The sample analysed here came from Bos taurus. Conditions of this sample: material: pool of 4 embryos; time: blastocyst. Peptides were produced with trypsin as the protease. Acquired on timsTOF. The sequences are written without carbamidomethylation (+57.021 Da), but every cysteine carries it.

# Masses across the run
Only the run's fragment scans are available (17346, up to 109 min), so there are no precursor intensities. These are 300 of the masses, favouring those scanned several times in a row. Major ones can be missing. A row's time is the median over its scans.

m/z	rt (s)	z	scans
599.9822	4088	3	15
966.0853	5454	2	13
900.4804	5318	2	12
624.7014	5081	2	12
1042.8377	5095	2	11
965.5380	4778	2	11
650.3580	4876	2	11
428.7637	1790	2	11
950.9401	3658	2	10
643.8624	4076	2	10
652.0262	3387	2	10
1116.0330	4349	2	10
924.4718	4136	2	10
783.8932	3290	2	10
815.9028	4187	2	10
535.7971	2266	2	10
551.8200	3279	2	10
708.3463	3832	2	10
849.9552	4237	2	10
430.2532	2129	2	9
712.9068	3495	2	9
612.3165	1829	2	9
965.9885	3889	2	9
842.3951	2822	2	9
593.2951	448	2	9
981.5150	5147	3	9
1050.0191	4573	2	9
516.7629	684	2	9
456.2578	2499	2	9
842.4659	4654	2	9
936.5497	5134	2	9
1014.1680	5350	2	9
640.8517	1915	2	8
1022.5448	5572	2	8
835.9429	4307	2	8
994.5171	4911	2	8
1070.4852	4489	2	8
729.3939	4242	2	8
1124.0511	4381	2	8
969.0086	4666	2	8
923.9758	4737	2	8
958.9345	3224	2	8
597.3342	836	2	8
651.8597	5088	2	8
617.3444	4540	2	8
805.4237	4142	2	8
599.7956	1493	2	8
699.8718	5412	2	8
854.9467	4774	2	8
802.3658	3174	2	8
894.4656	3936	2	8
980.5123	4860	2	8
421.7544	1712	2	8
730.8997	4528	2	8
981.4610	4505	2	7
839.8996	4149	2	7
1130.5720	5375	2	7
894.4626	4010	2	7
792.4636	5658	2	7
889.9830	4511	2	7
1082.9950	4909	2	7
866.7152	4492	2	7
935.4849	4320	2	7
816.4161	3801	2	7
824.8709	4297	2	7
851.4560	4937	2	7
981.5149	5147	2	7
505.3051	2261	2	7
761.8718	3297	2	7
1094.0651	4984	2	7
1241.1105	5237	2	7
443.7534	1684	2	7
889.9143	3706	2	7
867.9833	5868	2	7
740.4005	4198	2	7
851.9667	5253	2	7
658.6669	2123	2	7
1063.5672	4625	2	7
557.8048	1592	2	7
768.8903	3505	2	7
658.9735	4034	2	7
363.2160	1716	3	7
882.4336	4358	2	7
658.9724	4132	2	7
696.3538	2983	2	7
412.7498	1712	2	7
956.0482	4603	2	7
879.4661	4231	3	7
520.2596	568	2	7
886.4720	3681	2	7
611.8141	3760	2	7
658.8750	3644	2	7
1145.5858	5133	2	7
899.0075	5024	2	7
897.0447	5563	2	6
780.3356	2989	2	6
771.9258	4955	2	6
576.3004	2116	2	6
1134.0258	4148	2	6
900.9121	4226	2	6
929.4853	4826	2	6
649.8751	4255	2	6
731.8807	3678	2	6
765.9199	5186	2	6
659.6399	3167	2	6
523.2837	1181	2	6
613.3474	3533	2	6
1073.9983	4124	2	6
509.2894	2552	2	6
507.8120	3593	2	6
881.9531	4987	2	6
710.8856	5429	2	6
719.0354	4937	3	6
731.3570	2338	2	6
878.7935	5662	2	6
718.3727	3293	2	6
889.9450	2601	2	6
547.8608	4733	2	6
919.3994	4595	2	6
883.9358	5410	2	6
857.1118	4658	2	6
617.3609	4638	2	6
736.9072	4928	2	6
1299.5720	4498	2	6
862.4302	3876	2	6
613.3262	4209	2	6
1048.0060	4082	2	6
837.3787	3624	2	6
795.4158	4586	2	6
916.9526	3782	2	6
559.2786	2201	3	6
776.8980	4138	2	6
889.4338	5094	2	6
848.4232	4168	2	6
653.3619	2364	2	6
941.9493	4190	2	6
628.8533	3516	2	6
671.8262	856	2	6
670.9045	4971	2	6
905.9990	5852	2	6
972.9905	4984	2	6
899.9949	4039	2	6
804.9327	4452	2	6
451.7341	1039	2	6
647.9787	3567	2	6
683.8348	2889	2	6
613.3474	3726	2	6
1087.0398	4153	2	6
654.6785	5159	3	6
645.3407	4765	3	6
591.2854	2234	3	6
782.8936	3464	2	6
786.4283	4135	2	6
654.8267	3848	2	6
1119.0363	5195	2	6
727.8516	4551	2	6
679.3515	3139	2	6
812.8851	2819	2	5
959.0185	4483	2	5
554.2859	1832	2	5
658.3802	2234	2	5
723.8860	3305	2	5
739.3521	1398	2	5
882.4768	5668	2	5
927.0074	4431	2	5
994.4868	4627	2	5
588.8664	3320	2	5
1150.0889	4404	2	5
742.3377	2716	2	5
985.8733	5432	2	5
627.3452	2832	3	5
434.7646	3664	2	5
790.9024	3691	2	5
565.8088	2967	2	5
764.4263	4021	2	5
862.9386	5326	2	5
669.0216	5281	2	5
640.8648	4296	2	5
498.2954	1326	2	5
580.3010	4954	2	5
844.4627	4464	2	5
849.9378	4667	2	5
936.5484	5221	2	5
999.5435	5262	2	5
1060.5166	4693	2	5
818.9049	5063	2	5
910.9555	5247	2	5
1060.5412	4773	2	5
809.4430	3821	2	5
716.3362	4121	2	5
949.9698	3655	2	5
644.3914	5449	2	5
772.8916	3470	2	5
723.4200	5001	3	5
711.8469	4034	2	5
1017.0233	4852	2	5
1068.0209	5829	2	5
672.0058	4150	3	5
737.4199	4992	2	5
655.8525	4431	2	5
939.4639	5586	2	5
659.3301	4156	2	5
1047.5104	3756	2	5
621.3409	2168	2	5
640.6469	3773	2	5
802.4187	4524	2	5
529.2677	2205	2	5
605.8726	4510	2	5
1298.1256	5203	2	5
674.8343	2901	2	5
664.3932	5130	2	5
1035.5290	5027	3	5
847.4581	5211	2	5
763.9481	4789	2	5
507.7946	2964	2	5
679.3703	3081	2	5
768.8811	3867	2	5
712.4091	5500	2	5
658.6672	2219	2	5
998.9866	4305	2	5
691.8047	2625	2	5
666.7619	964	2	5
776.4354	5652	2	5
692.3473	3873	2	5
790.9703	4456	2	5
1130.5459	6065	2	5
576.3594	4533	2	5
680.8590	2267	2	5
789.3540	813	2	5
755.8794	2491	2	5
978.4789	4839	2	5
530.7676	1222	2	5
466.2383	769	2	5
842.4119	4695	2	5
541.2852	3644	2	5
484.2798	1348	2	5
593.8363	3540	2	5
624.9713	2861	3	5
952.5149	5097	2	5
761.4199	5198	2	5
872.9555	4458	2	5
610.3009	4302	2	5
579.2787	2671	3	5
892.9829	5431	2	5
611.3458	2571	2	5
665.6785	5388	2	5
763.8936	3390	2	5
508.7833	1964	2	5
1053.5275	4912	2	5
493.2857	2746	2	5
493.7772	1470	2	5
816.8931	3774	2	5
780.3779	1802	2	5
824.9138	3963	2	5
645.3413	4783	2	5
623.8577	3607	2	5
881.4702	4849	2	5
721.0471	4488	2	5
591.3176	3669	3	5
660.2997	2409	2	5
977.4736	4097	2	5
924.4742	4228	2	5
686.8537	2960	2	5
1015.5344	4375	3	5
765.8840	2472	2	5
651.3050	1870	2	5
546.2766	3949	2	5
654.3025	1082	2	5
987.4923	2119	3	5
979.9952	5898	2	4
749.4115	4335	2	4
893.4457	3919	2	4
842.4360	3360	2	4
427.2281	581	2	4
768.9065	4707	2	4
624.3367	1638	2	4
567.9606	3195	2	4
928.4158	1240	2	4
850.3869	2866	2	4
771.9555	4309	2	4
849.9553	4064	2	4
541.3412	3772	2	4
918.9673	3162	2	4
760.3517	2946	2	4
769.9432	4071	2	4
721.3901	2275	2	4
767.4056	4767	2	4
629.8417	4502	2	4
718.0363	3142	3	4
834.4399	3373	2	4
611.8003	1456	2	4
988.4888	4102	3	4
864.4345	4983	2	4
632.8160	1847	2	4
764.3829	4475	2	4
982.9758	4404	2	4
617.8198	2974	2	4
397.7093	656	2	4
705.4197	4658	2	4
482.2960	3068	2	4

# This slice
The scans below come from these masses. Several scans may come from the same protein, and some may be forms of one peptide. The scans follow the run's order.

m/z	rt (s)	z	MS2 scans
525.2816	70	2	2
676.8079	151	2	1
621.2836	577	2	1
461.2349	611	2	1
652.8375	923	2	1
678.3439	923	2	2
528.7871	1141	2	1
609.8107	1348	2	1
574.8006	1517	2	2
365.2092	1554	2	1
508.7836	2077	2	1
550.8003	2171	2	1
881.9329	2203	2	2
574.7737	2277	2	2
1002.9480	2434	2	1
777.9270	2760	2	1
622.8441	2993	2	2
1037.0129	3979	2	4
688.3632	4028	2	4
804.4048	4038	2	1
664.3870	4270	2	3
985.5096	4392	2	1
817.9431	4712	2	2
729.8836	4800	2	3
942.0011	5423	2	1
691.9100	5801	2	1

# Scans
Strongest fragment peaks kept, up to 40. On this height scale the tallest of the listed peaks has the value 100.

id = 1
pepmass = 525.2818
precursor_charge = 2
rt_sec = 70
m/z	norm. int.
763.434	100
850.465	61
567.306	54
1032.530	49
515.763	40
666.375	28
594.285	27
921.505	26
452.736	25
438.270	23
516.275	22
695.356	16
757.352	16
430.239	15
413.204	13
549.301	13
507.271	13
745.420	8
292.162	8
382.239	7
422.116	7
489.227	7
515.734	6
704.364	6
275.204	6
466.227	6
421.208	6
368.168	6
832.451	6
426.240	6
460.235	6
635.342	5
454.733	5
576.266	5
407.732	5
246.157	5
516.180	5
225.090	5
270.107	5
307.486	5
Peak assignments: 275.204 is y2, 438.270 is y3, 567.306 is y4, 666.375 is y5, 763.434 is y6, 850.465 is y7, 921.505 is y8, 549.301 is y4-18, 745.420 is y6-18, 832.451 is y7-18, 452.736 is y8-17^2+, 270.107 is b3-17, 466.227 is b5-17, 594.285 is b6-18, 757.352 is b7-18, 516.275 is p-18^2+, 292.162 is int. YK, 413.204 is int. SPVE, 421.208 is int. EYK
Best hit: QASPVEYKK [99%]

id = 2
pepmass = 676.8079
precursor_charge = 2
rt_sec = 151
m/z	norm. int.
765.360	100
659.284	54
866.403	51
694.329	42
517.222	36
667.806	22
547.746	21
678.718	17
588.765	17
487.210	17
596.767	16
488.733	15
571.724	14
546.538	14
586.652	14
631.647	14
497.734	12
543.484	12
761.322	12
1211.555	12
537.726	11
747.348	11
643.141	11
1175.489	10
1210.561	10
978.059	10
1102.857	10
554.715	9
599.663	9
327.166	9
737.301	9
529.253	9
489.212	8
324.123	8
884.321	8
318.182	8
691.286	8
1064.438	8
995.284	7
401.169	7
Peak assignments: 694.329 is y6, 765.360 is y7, 866.403 is y8, 497.734 is y9^2+, 1210.561 is y11, 487.210 is b5, 747.348 is y7-18, 488.733 is y9-18^2+, 596.767 is y11-18^2+, 667.806 is p-18^2+, 1211.555 is y11 iso1
Best hit: AATDQTAETETSK [90%]

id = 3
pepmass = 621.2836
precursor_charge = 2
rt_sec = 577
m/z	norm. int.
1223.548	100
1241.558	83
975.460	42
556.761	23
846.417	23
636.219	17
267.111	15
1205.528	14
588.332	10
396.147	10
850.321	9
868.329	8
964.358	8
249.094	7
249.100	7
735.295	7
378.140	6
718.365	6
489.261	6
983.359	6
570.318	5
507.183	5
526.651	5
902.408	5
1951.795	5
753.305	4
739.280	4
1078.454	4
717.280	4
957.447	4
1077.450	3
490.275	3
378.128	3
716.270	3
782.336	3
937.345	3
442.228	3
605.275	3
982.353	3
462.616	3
Peak assignments: 489.261 is y4, 588.332 is y5, 846.417 is y7, 975.460 is y8, 556.761 is y9^2+, 267.111 is b2, 396.147 is b3, 753.305 is b6, 868.329 is b7, 570.318 is y5-18, 957.447 is y8-18, 249.100 is b2-18, 378.140 is b3-18, 507.183 is b4-18, 636.219 is b5-18, 735.295 is b6-18, 850.321 is b7-18, 964.358 is b8-18, 1077.450 is b9-18, 1241.558 is p, 442.228 is int. VDNL, 1078.454 is b9-18 iso1
Best hit: EHEEEVDNLK [99%]

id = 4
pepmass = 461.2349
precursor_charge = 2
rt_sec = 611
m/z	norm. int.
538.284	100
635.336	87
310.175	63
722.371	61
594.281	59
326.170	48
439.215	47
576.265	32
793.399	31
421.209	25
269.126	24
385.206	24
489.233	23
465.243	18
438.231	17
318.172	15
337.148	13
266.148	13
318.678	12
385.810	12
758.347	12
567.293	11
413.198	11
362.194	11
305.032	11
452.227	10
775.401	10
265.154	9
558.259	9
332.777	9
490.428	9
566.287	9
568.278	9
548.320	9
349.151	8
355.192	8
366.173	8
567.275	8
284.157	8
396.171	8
Against scan 1, the neutral mass is about 128.09 Da lighter. Moved by the same mass: that scan's y3 to 310.175 (y2 here), y4 to 439.215 (y3 here), y5 to 538.284 (y4 here), y6 to 635.336 (y5 here), y7 to 722.371 (y6 here).
Peak assignments: 310.175 is y2, 439.215 is y3, 538.284 is y4, 635.336 is y5, 318.172 is y5^2+, 722.371 is y6, 793.399 is y7, 421.209 is y3-18, 775.401 is y7-18, 269.126 is b3-18, 366.173 is b4-18, 465.243 is b5-18, 594.281 is b6-18, 452.227 is p-18^2+, 266.148 is int. SPV-18, 284.157 is int. SPV, 326.170 is int. PVE, 413.198 is int. SPVE, 489.233 is int. PVEY
Best hit: QASPVEYK [99%]

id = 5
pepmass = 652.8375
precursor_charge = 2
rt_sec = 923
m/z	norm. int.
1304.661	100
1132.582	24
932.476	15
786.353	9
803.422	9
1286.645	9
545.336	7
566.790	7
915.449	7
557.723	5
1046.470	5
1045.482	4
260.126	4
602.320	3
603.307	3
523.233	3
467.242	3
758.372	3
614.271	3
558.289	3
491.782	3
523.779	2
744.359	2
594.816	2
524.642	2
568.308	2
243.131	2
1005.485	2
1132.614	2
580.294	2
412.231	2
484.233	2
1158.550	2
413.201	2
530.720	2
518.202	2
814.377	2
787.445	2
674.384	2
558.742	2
Peak assignments: 545.336 is y4, 674.384 is y5, 803.422 is y6, 932.476 is y7, 1132.582 is y9, 566.790 is y9^2+, 602.320 is y10^2+, 260.126 is b3, 1045.482 is b9, 1158.550 is b10, 915.449 is y7-17, 558.289 is y9-17^2+, 484.233 is b5-18, 1304.661 is p
Best hit: TASLEEEREIK [99%]

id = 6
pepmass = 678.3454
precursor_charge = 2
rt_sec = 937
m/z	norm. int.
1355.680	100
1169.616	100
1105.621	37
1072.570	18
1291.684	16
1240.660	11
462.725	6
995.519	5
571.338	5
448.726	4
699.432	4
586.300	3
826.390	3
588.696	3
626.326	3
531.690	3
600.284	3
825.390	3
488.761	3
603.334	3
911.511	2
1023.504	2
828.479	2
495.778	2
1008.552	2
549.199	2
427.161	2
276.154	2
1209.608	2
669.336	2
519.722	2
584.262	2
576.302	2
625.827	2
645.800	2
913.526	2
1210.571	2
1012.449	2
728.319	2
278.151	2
Peak assignments: 571.338 is y5, 699.432 is y6, 828.479 is y7, 1072.570 is y9, 1169.616 is y10, 1240.660 is y11, 911.511 is y8-64, 1105.621 is y10-64, 576.302 is y10-18^2+, 669.336 is p-18^2+, 1355.680 is p
Best hit: DAPPM[Oxidation]EKPEVVK [99%]

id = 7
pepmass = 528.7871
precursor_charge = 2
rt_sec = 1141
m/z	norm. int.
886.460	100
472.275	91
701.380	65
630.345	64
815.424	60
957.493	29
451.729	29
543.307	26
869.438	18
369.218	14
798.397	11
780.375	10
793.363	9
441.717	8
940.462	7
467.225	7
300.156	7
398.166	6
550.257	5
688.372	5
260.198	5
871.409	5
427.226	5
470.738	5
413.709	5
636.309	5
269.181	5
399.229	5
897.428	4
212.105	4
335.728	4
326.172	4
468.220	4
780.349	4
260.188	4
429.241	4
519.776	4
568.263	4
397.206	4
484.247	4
Peak assignments: 260.198 is y2, 472.275 is y4, 543.307 is y5, 630.345 is y6, 701.380 is y7, 815.424 is y8, 886.460 is y9, 957.493 is y10, 427.226 is b5, 798.397 is y8-17, 869.438 is y9-17, 940.462 is y10-17, 470.738 is y10-17^2+, 568.263 is b7-17, 780.349 is b9-17, 519.776 is p-18^2+, 326.172 is int. PDL, 397.206 is int. APDL
Best hit: VAANASAPDLK [99%]

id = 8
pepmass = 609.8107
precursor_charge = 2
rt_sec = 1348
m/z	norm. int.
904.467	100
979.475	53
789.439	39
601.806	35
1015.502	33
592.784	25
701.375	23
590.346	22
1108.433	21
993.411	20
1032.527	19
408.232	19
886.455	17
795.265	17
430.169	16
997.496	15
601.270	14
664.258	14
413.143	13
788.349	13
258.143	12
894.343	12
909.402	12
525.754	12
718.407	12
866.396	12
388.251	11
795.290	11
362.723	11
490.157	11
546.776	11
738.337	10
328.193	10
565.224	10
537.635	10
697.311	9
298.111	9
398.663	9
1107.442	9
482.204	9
Peak assignments: 388.251 is y3, 590.346 is y5, 718.407 is y6, 789.439 is y7, 904.467 is y8, 1032.527 is y9, 430.169 is b3, 258.143 is y2-17, 701.375 is y6-17, 886.455 is y8-18, 1015.502 is y9-17, 298.111 is b2-17, 413.143 is b3-17
Best hit: WQDAQTTLQK [99%]

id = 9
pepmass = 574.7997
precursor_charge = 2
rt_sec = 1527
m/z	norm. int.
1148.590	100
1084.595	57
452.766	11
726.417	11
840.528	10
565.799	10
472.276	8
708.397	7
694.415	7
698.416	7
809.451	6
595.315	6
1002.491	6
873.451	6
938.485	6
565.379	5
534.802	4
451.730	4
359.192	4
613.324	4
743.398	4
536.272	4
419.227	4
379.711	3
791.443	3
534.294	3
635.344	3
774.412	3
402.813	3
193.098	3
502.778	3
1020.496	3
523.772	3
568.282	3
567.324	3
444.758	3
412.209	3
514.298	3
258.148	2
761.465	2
Peak assignments: 536.272 is y4, 635.344 is y5, 791.443 is y6, 452.766 is y7^2+, 613.324 is b5, 726.417 is b6, 873.451 is b7, 1002.491 is b8, 258.148 is y2-18, 359.192 is y3-64, 472.276 is y4-64, 774.412 is y6-17, 840.528 is y7-64, 595.315 is b5-18, 708.397 is b6-18, 809.451 is b7-64, 698.416 is a6, 565.799 is p-18^2+, 1148.590 is p
Best hit: EDLRVLM[Oxidation]EK [99%]

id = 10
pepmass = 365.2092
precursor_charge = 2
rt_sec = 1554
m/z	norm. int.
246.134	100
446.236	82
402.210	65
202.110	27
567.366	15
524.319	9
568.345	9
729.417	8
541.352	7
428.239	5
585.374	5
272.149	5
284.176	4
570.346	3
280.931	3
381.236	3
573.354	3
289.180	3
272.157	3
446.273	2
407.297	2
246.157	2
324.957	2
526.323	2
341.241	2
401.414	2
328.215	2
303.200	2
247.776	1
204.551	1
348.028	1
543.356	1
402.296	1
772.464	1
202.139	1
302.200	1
Peak assignments: nothing assigned
Best hit: unidentified

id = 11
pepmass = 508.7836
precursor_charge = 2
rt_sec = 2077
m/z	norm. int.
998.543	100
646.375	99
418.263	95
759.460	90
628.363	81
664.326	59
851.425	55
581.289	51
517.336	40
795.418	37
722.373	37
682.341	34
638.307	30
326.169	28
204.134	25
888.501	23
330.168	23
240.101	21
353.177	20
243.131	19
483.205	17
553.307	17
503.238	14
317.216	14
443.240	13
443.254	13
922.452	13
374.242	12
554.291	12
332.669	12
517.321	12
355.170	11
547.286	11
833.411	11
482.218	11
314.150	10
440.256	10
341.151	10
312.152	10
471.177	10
Peak assignments: 204.134 is y2, 317.216 is y3, 418.263 is y4, 517.336 is y5, 646.375 is y6, 759.460 is y7, 888.501 is y8, 628.363 is y6-18, 353.177 is b3-18, 482.218 is b4-18, 483.205 is b4-17, 581.289 is b5-18, 682.341 is b6-18, 795.418 is b7-18, 243.131 is int. EI
Best hit: QEIEVTLGK [99%]

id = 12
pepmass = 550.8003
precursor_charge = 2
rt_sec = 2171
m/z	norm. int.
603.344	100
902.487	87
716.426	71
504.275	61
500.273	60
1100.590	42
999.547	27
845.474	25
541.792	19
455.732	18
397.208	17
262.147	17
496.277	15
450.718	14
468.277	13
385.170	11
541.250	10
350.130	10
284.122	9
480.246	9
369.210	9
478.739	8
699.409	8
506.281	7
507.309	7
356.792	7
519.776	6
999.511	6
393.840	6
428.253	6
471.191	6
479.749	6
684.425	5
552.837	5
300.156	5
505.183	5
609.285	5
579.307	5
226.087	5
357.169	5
Peak assignments: 262.147 is y2, 504.275 is y4, 603.344 is y5, 716.426 is y6, 845.474 is y7, 902.487 is y8, 999.547 is y9, 500.273 is y9^2+, 385.170 is b4, 699.409 is y6-17, 480.246 is b5-18, 579.307 is b6-18, 541.792 is p-18^2+, 1100.590 is p, 284.122 is int. PGE, 300.156 is int. GEL, 397.208 is int. PGEL, 496.277 is int. PGELV
Best hit: TPGELVLESR [99%]

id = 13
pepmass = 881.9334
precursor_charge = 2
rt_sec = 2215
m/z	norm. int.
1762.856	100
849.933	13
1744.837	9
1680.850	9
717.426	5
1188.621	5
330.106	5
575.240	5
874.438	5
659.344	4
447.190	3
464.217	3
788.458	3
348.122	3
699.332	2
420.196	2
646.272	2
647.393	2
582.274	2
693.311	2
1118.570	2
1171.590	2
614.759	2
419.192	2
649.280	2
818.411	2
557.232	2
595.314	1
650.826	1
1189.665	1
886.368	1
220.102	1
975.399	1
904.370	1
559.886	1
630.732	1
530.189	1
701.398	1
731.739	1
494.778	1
Peak assignments: 717.426 is y6, 788.458 is y7, 494.778 is y9^2+, 1188.621 is y11, 348.122 is b3, 447.190 is b4, 575.240 is b5, 904.370 is b8, 975.399 is b9, 1171.590 is y11-17, 330.106 is b3-18, 557.232 is b5-18, 886.368 is b8-18, 419.192 is a4, 849.933 is p-64^2+, 1762.856 is p
Best hit: EAM[Oxidation]VQAEEAAAEITRK [90%]

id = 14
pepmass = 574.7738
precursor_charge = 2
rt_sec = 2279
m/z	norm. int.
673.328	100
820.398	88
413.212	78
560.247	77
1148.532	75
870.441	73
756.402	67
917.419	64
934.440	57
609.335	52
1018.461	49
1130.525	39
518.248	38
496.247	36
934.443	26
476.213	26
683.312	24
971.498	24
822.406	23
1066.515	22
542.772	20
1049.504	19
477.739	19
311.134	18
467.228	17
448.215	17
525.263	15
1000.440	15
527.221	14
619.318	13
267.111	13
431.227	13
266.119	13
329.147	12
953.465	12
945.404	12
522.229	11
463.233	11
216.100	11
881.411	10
Peak assignments: 413.212 is y3, 560.247 is y4, 673.328 is y5, 820.398 is y6, 934.443 is y7, 518.248 is y8^2+, 329.147 is b3, 476.213 is b4, 496.247 is y4-64, 609.335 is y5-64, 756.402 is y6-64, 870.441 is y7-64, 917.419 is y7-17, 1018.461 is y8-17, 311.134 is b3-18, 448.215 is a4, 542.772 is p-64^2+, 1148.532 is p
Best hit: [Acetyl]-ATNFLM[Oxidation]HEK [99%]

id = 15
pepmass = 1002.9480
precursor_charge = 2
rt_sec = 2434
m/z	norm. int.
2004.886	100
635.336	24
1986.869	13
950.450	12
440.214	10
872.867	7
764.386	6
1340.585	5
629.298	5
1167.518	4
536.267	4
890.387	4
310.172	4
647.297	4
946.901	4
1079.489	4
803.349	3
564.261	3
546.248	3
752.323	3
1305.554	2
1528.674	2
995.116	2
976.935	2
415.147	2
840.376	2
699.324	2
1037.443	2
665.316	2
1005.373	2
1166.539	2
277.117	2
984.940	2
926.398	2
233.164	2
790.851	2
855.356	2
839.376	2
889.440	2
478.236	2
Peak assignments: 310.172 is y2, 635.336 is y5, 764.386 is y6, 950.450 is y8, 1079.489 is y9, 1166.539 is y10, 1340.585 is y12, 1528.674 is y14, 872.867 is y16^2+, 564.261 is b5, 665.316 is b6, 839.376 is b8, 926.398 is b9, 546.248 is b5-18, 647.297 is b6-18, 1037.443 is b10-18, 233.164 is a2, 2004.886 is p
Best hit: IFESSTSSSEGEEPVEYK [99%]

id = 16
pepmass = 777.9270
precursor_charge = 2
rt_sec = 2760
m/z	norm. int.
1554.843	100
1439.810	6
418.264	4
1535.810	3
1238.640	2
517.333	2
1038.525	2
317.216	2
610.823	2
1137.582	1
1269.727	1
Compared with scan 11, this peptide measures about 538.29 Da heavier. The peaks in common include that scan's y3, y4 and y5.
Peak assignments: 317.216 is y3, 418.264 is y4, 517.333 is y5, 1269.727 is y11, 1439.810 is y13, 1038.525 is b9, 1137.582 is b10, 1238.640 is b11, 610.823 is b11-18^2+, 1554.843 is p
Best hit: DVAPRQEIEVTLGK [90%]

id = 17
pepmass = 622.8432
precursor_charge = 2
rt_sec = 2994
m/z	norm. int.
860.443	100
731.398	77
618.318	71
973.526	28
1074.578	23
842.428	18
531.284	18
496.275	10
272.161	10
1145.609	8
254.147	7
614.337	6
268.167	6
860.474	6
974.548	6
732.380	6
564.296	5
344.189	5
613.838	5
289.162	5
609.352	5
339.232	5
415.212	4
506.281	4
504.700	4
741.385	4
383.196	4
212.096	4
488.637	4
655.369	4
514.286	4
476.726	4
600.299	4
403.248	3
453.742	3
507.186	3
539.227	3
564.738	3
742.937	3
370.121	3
Peak assignments: 1074.578 is y9, 731.398 is b7, 860.443 is b8, 973.526 is b9, 842.428 is b8-18, 613.838 is p-18^2+, 614.337 is p-17^2+
Best hit: AVAMVMKEIPR [75%]; or something else [25%]

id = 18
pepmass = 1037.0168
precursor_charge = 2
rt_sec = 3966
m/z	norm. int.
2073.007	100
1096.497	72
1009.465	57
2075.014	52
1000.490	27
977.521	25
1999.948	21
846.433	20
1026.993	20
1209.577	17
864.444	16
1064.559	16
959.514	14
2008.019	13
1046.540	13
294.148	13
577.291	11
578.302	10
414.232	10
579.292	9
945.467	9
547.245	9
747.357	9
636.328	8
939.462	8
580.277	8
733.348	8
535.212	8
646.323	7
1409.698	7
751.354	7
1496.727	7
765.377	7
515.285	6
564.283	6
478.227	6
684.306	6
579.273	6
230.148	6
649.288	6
Peak assignments: 294.148 is y2, 579.273 is y5, 765.377 is y7, 1009.465 is y9, 1096.497 is y10, 1209.577 is y11, 1409.698 is y13, 1496.727 is y14, 414.232 is b4, 577.291 is b5, 751.354 is b7, 864.444 is b8, 977.521 is b9, 1064.559 is b10, 230.148 is y2-64, 747.357 is y7-18, 945.467 is y9-64, 646.323 is b6-18, 733.348 is b7-18, 846.433 is b8-18, 959.514 is b9-18, 1046.540 is b10-18, 2073.007 is p, 478.227 is int. VSQY
Best hit: VVSQYSSLLSPM[Oxidation]SVDAVM[Oxidation]K [99%]

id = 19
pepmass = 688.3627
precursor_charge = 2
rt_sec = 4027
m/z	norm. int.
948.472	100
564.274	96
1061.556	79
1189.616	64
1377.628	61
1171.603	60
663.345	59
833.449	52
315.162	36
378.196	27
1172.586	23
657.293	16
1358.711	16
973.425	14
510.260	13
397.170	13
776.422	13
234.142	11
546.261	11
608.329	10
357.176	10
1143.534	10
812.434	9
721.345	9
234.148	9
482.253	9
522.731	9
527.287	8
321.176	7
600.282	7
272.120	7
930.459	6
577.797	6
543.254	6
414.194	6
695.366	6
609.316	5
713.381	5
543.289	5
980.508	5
Peak assignments: 234.142 is y2, 321.176 is y3, 378.196 is y4, 564.274 is y5, 663.345 is y6, 776.422 is y7, 833.449 is y8, 948.472 is y9, 1061.556 is y10, 1189.616 is y11, 315.162 is b3, 713.381 is b7, 812.434 is b8, 546.261 is y5-18, 930.459 is y9-18, 1171.603 is y11-18, 1172.586 is y11-17, 695.366 is b7-18, 980.508 is b9-18, 357.176 is int. QLD, 414.194 is int. QLDG
Best hit: SVQLDGLVWGSSK [99%]

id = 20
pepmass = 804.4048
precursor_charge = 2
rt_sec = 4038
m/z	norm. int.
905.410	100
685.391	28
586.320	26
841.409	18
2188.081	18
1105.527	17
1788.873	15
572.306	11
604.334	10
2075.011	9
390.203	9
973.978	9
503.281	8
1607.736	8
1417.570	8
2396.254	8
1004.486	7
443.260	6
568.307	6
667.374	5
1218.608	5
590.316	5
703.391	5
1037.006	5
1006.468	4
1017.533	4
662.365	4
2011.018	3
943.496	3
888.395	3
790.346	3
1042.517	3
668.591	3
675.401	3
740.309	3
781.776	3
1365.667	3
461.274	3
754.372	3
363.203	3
Peak assignments: 905.410 is y9, 1004.486 is y10, 1105.527 is y11, 1218.608 is y12, 1365.667 is y13, 390.203 is b3, 503.281 is b4, 604.334 is b5, 703.391 is b6, 790.346 is y8-18, 841.409 is y9-64, 888.395 is y9-17, 586.320 is b5-18, 685.391 is b6-18, 675.401 is a6, 461.274 is int. FLTV
Best hit: EIFLTVPVGGGESM[Oxidation]R [90%]

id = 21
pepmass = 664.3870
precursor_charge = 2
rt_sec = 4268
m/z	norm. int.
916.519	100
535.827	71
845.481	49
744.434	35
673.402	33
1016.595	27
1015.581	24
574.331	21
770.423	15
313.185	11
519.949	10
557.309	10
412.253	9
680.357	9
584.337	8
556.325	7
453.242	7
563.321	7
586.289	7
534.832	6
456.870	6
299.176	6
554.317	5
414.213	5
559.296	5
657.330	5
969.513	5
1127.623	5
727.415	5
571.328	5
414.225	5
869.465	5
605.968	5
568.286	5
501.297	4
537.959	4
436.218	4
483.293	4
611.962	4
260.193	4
Peak assignments: 260.193 is y2, 574.331 is y4, 673.402 is y5, 744.434 is y6, 845.481 is y7, 916.519 is y8, 1015.581 is y9, 313.185 is b3, 412.253 is b4, 483.293 is b5, 584.337 is b6, 557.309 is y4-17, 727.415 is y6-17, 563.321 is y10-18^2+, 414.213 is int. VQW
Best hit: ALQVATAVQWIK [99%]

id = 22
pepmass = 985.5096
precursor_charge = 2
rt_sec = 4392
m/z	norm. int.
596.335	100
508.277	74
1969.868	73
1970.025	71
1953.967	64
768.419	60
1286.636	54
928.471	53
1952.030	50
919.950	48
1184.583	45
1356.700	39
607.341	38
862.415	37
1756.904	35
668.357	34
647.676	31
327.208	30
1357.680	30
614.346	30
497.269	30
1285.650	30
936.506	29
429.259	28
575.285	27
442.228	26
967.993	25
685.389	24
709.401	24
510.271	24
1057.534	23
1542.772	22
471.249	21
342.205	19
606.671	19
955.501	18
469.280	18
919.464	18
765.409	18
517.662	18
Peak assignments: 508.277 is y4, 607.341 is y5, 765.409 is y7, 928.471 is y8, 1184.583 is y10, 1285.650 is y11, 1356.700 is y12, 1542.772 is y14, 1756.904 is y16, 327.208 is b3, 614.346 is b6, 685.389 is b7, 497.269 is b5-18, 596.335 is b6-18, 668.357 is b7-17, 768.419 is b8-18, 1970.025 is p
Best hit: NVLTSVATQQYGTVFVDK [99%]

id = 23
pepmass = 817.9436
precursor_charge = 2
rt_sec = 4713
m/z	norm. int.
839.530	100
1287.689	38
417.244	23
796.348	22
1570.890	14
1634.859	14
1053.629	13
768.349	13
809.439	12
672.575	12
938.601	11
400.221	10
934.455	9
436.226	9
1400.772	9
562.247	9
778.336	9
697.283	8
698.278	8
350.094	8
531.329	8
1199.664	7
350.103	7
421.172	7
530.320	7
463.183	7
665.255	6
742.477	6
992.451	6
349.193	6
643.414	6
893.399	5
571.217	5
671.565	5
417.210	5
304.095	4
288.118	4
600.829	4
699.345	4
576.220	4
Peak assignments: 417.244 is y4, 530.320 is y5, 643.414 is y6, 742.477 is y7, 839.530 is y8, 938.601 is y9, 1053.629 is y10, 600.829 is y11^2+, 1287.689 is y12, 1400.772 is y13, 697.283 is b6, 796.348 is b7, 893.399 is b8, 400.221 is y4-17, 417.210 is b4-18, 778.336 is b7-18, 463.183 is int. ISM[Oxidation]D
Best hit: SFISM[Oxidation]DVPVLIVNGK [99%]

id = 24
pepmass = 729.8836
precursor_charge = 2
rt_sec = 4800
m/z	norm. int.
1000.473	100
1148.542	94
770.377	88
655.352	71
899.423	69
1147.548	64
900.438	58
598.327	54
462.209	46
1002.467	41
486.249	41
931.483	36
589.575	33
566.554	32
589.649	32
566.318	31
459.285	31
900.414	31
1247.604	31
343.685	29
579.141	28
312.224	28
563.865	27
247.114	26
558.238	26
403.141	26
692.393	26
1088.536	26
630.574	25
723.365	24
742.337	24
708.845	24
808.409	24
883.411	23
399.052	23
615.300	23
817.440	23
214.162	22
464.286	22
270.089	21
Peak assignments: 598.327 is y4, 655.352 is y5, 770.377 is y6, 899.423 is y7, 1000.473 is y8, 1147.548 is y9, 312.224 is b3, 459.285 is b4, 615.300 is y10-17^2+, 403.141 is int. TEDG
Best hit: VLVFTEDGYFLR [99%]

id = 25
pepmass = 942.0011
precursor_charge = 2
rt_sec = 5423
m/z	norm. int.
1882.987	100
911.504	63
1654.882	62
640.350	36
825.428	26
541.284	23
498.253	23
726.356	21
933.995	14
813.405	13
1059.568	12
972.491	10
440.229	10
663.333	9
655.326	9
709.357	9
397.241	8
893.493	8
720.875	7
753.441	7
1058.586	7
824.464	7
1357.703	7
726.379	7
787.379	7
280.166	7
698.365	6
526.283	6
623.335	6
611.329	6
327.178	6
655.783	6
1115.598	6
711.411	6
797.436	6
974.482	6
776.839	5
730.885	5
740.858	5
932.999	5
Peak assignments: 440.229 is y4, 541.284 is y5, 640.350 is y6, 753.441 is y7, 824.464 is y8, 911.504 is y9, 1058.586 is y10, 1357.703 is y13, 1654.882 is y16, 526.283 is b5, 655.326 is b6, 726.356 is b7, 825.428 is b8, 972.491 is b9, 623.335 is y6-17, 893.493 is y9-18, 720.875 is y14-18^2+, 698.365 is a7, 797.436 is a8, 932.999 is p-18^2+, 1882.987 is p, 498.253 is int. PVTEA
Best hit: DLPVTEAVFSALVTGHAR [99%]

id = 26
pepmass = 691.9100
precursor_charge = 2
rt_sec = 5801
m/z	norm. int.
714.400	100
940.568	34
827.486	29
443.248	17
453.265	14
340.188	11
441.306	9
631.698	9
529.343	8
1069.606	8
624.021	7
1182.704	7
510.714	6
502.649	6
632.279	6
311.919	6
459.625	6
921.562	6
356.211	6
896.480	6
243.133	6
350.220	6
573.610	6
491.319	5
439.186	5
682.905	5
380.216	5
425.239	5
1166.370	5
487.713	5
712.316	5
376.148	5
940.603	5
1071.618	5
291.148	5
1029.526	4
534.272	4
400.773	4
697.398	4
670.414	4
Peak assignments: 714.400 is y6, 827.486 is y7, 940.568 is y8, 1069.606 is y9, 1182.704 is y10, 443.248 is b4, 425.239 is b4-18, 682.905 is p-18^2+, 243.133 is int. LE, 340.188 is int. IPE
Best hit: SLLELIPELIDK [90%]

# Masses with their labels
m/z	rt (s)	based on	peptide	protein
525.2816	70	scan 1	QASPVEYKK	CANX
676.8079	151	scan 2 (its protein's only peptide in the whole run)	AATDQTAETETSK	AKAP13 (rests on one peptide)
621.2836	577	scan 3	EHEEEVDNLK	MYO5B
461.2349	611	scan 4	QASPVEYK	CANX
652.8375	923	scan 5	TASLEEEREIK	ACIN1
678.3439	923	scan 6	DAPPM[Oxidation]EKPEVVK	RPS15
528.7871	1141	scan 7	VAANASAPDLK	MAP4
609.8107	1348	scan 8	WQDAQTTLQK	SNX1
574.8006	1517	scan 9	EDLRVLM[Oxidation]EK	S100A10
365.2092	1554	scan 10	not assigned	-
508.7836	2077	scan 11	QEIEVTLGK	MAP4
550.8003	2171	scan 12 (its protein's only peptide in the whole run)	TPGELVLESR	LARP4 (rests on one peptide)
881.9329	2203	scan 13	EAM[Oxidation]VQAEEAAAEITRK	NOP56
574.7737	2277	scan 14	[Acetyl]-ATNFLM[Oxidation]HEK	EEF1D
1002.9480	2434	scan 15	IFESSTSSSEGEEPVEYK	ITGA5
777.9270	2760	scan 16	DVAPRQEIEVTLGK	MAP4
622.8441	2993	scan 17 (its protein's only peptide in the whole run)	AVAMVMKEIPR (uncertain)	PEX5L, if the peptide is right (rests on one peptide)
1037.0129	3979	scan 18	VVSQYSSLLSPM[Oxidation]SVDAVM[Oxidation]K	CCT4
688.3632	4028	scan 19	SVQLDGLVWGSSK	EEF1D
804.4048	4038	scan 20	EIFLTVPVGGGESM[Oxidation]R	CDCA8
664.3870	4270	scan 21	ALQVATAVQWIK	ITGA5
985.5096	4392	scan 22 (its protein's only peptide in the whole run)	NVLTSVATQQYGTVFVDK	TRAPPC12 (rests on one peptide)
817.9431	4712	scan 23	SFISM[Oxidation]DVPVLIVNGK	ADD3
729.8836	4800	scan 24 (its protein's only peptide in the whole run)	VLVFTEDGYFLR	NHLRC3 (rests on one peptide)
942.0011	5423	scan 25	DLPVTEAVFSALVTGHAR	LRPPRC
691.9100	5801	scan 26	SLLELIPELIDK	LRPPRC

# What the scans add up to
- Scans 1 and 4: 2 peptides of Calnexin (CANX, A7Z066). These scans cover residues 509-517 of its 593 residues.
- Scans 7, 11 and 16: 3 peptides of Microtubule-associated protein 4 (MAP4, P36225). These scans cover residues 466-479 and 869-879 of its 1072 residues.
- Scans 14 and 19: 2 peptides of Elongation factor 1-delta (EEF1D, A5D989). These scans cover residues 2-10 and 219-231 of its 280 residues.
- Scans 15 and 21: 2 peptides of Integrin alpha-5 (ITGA5, Q27977). These scans cover residues 233-250 and 1094-1105 of its 1164 residues.
- Scans 25 and 26: 2 peptides of Leucine-rich PPR motif-containing protein, mitochondrial (LRPPRC, A0AAA9SR44). These scans cover residues 228-245 and 1316-1327 of its 1404 residues.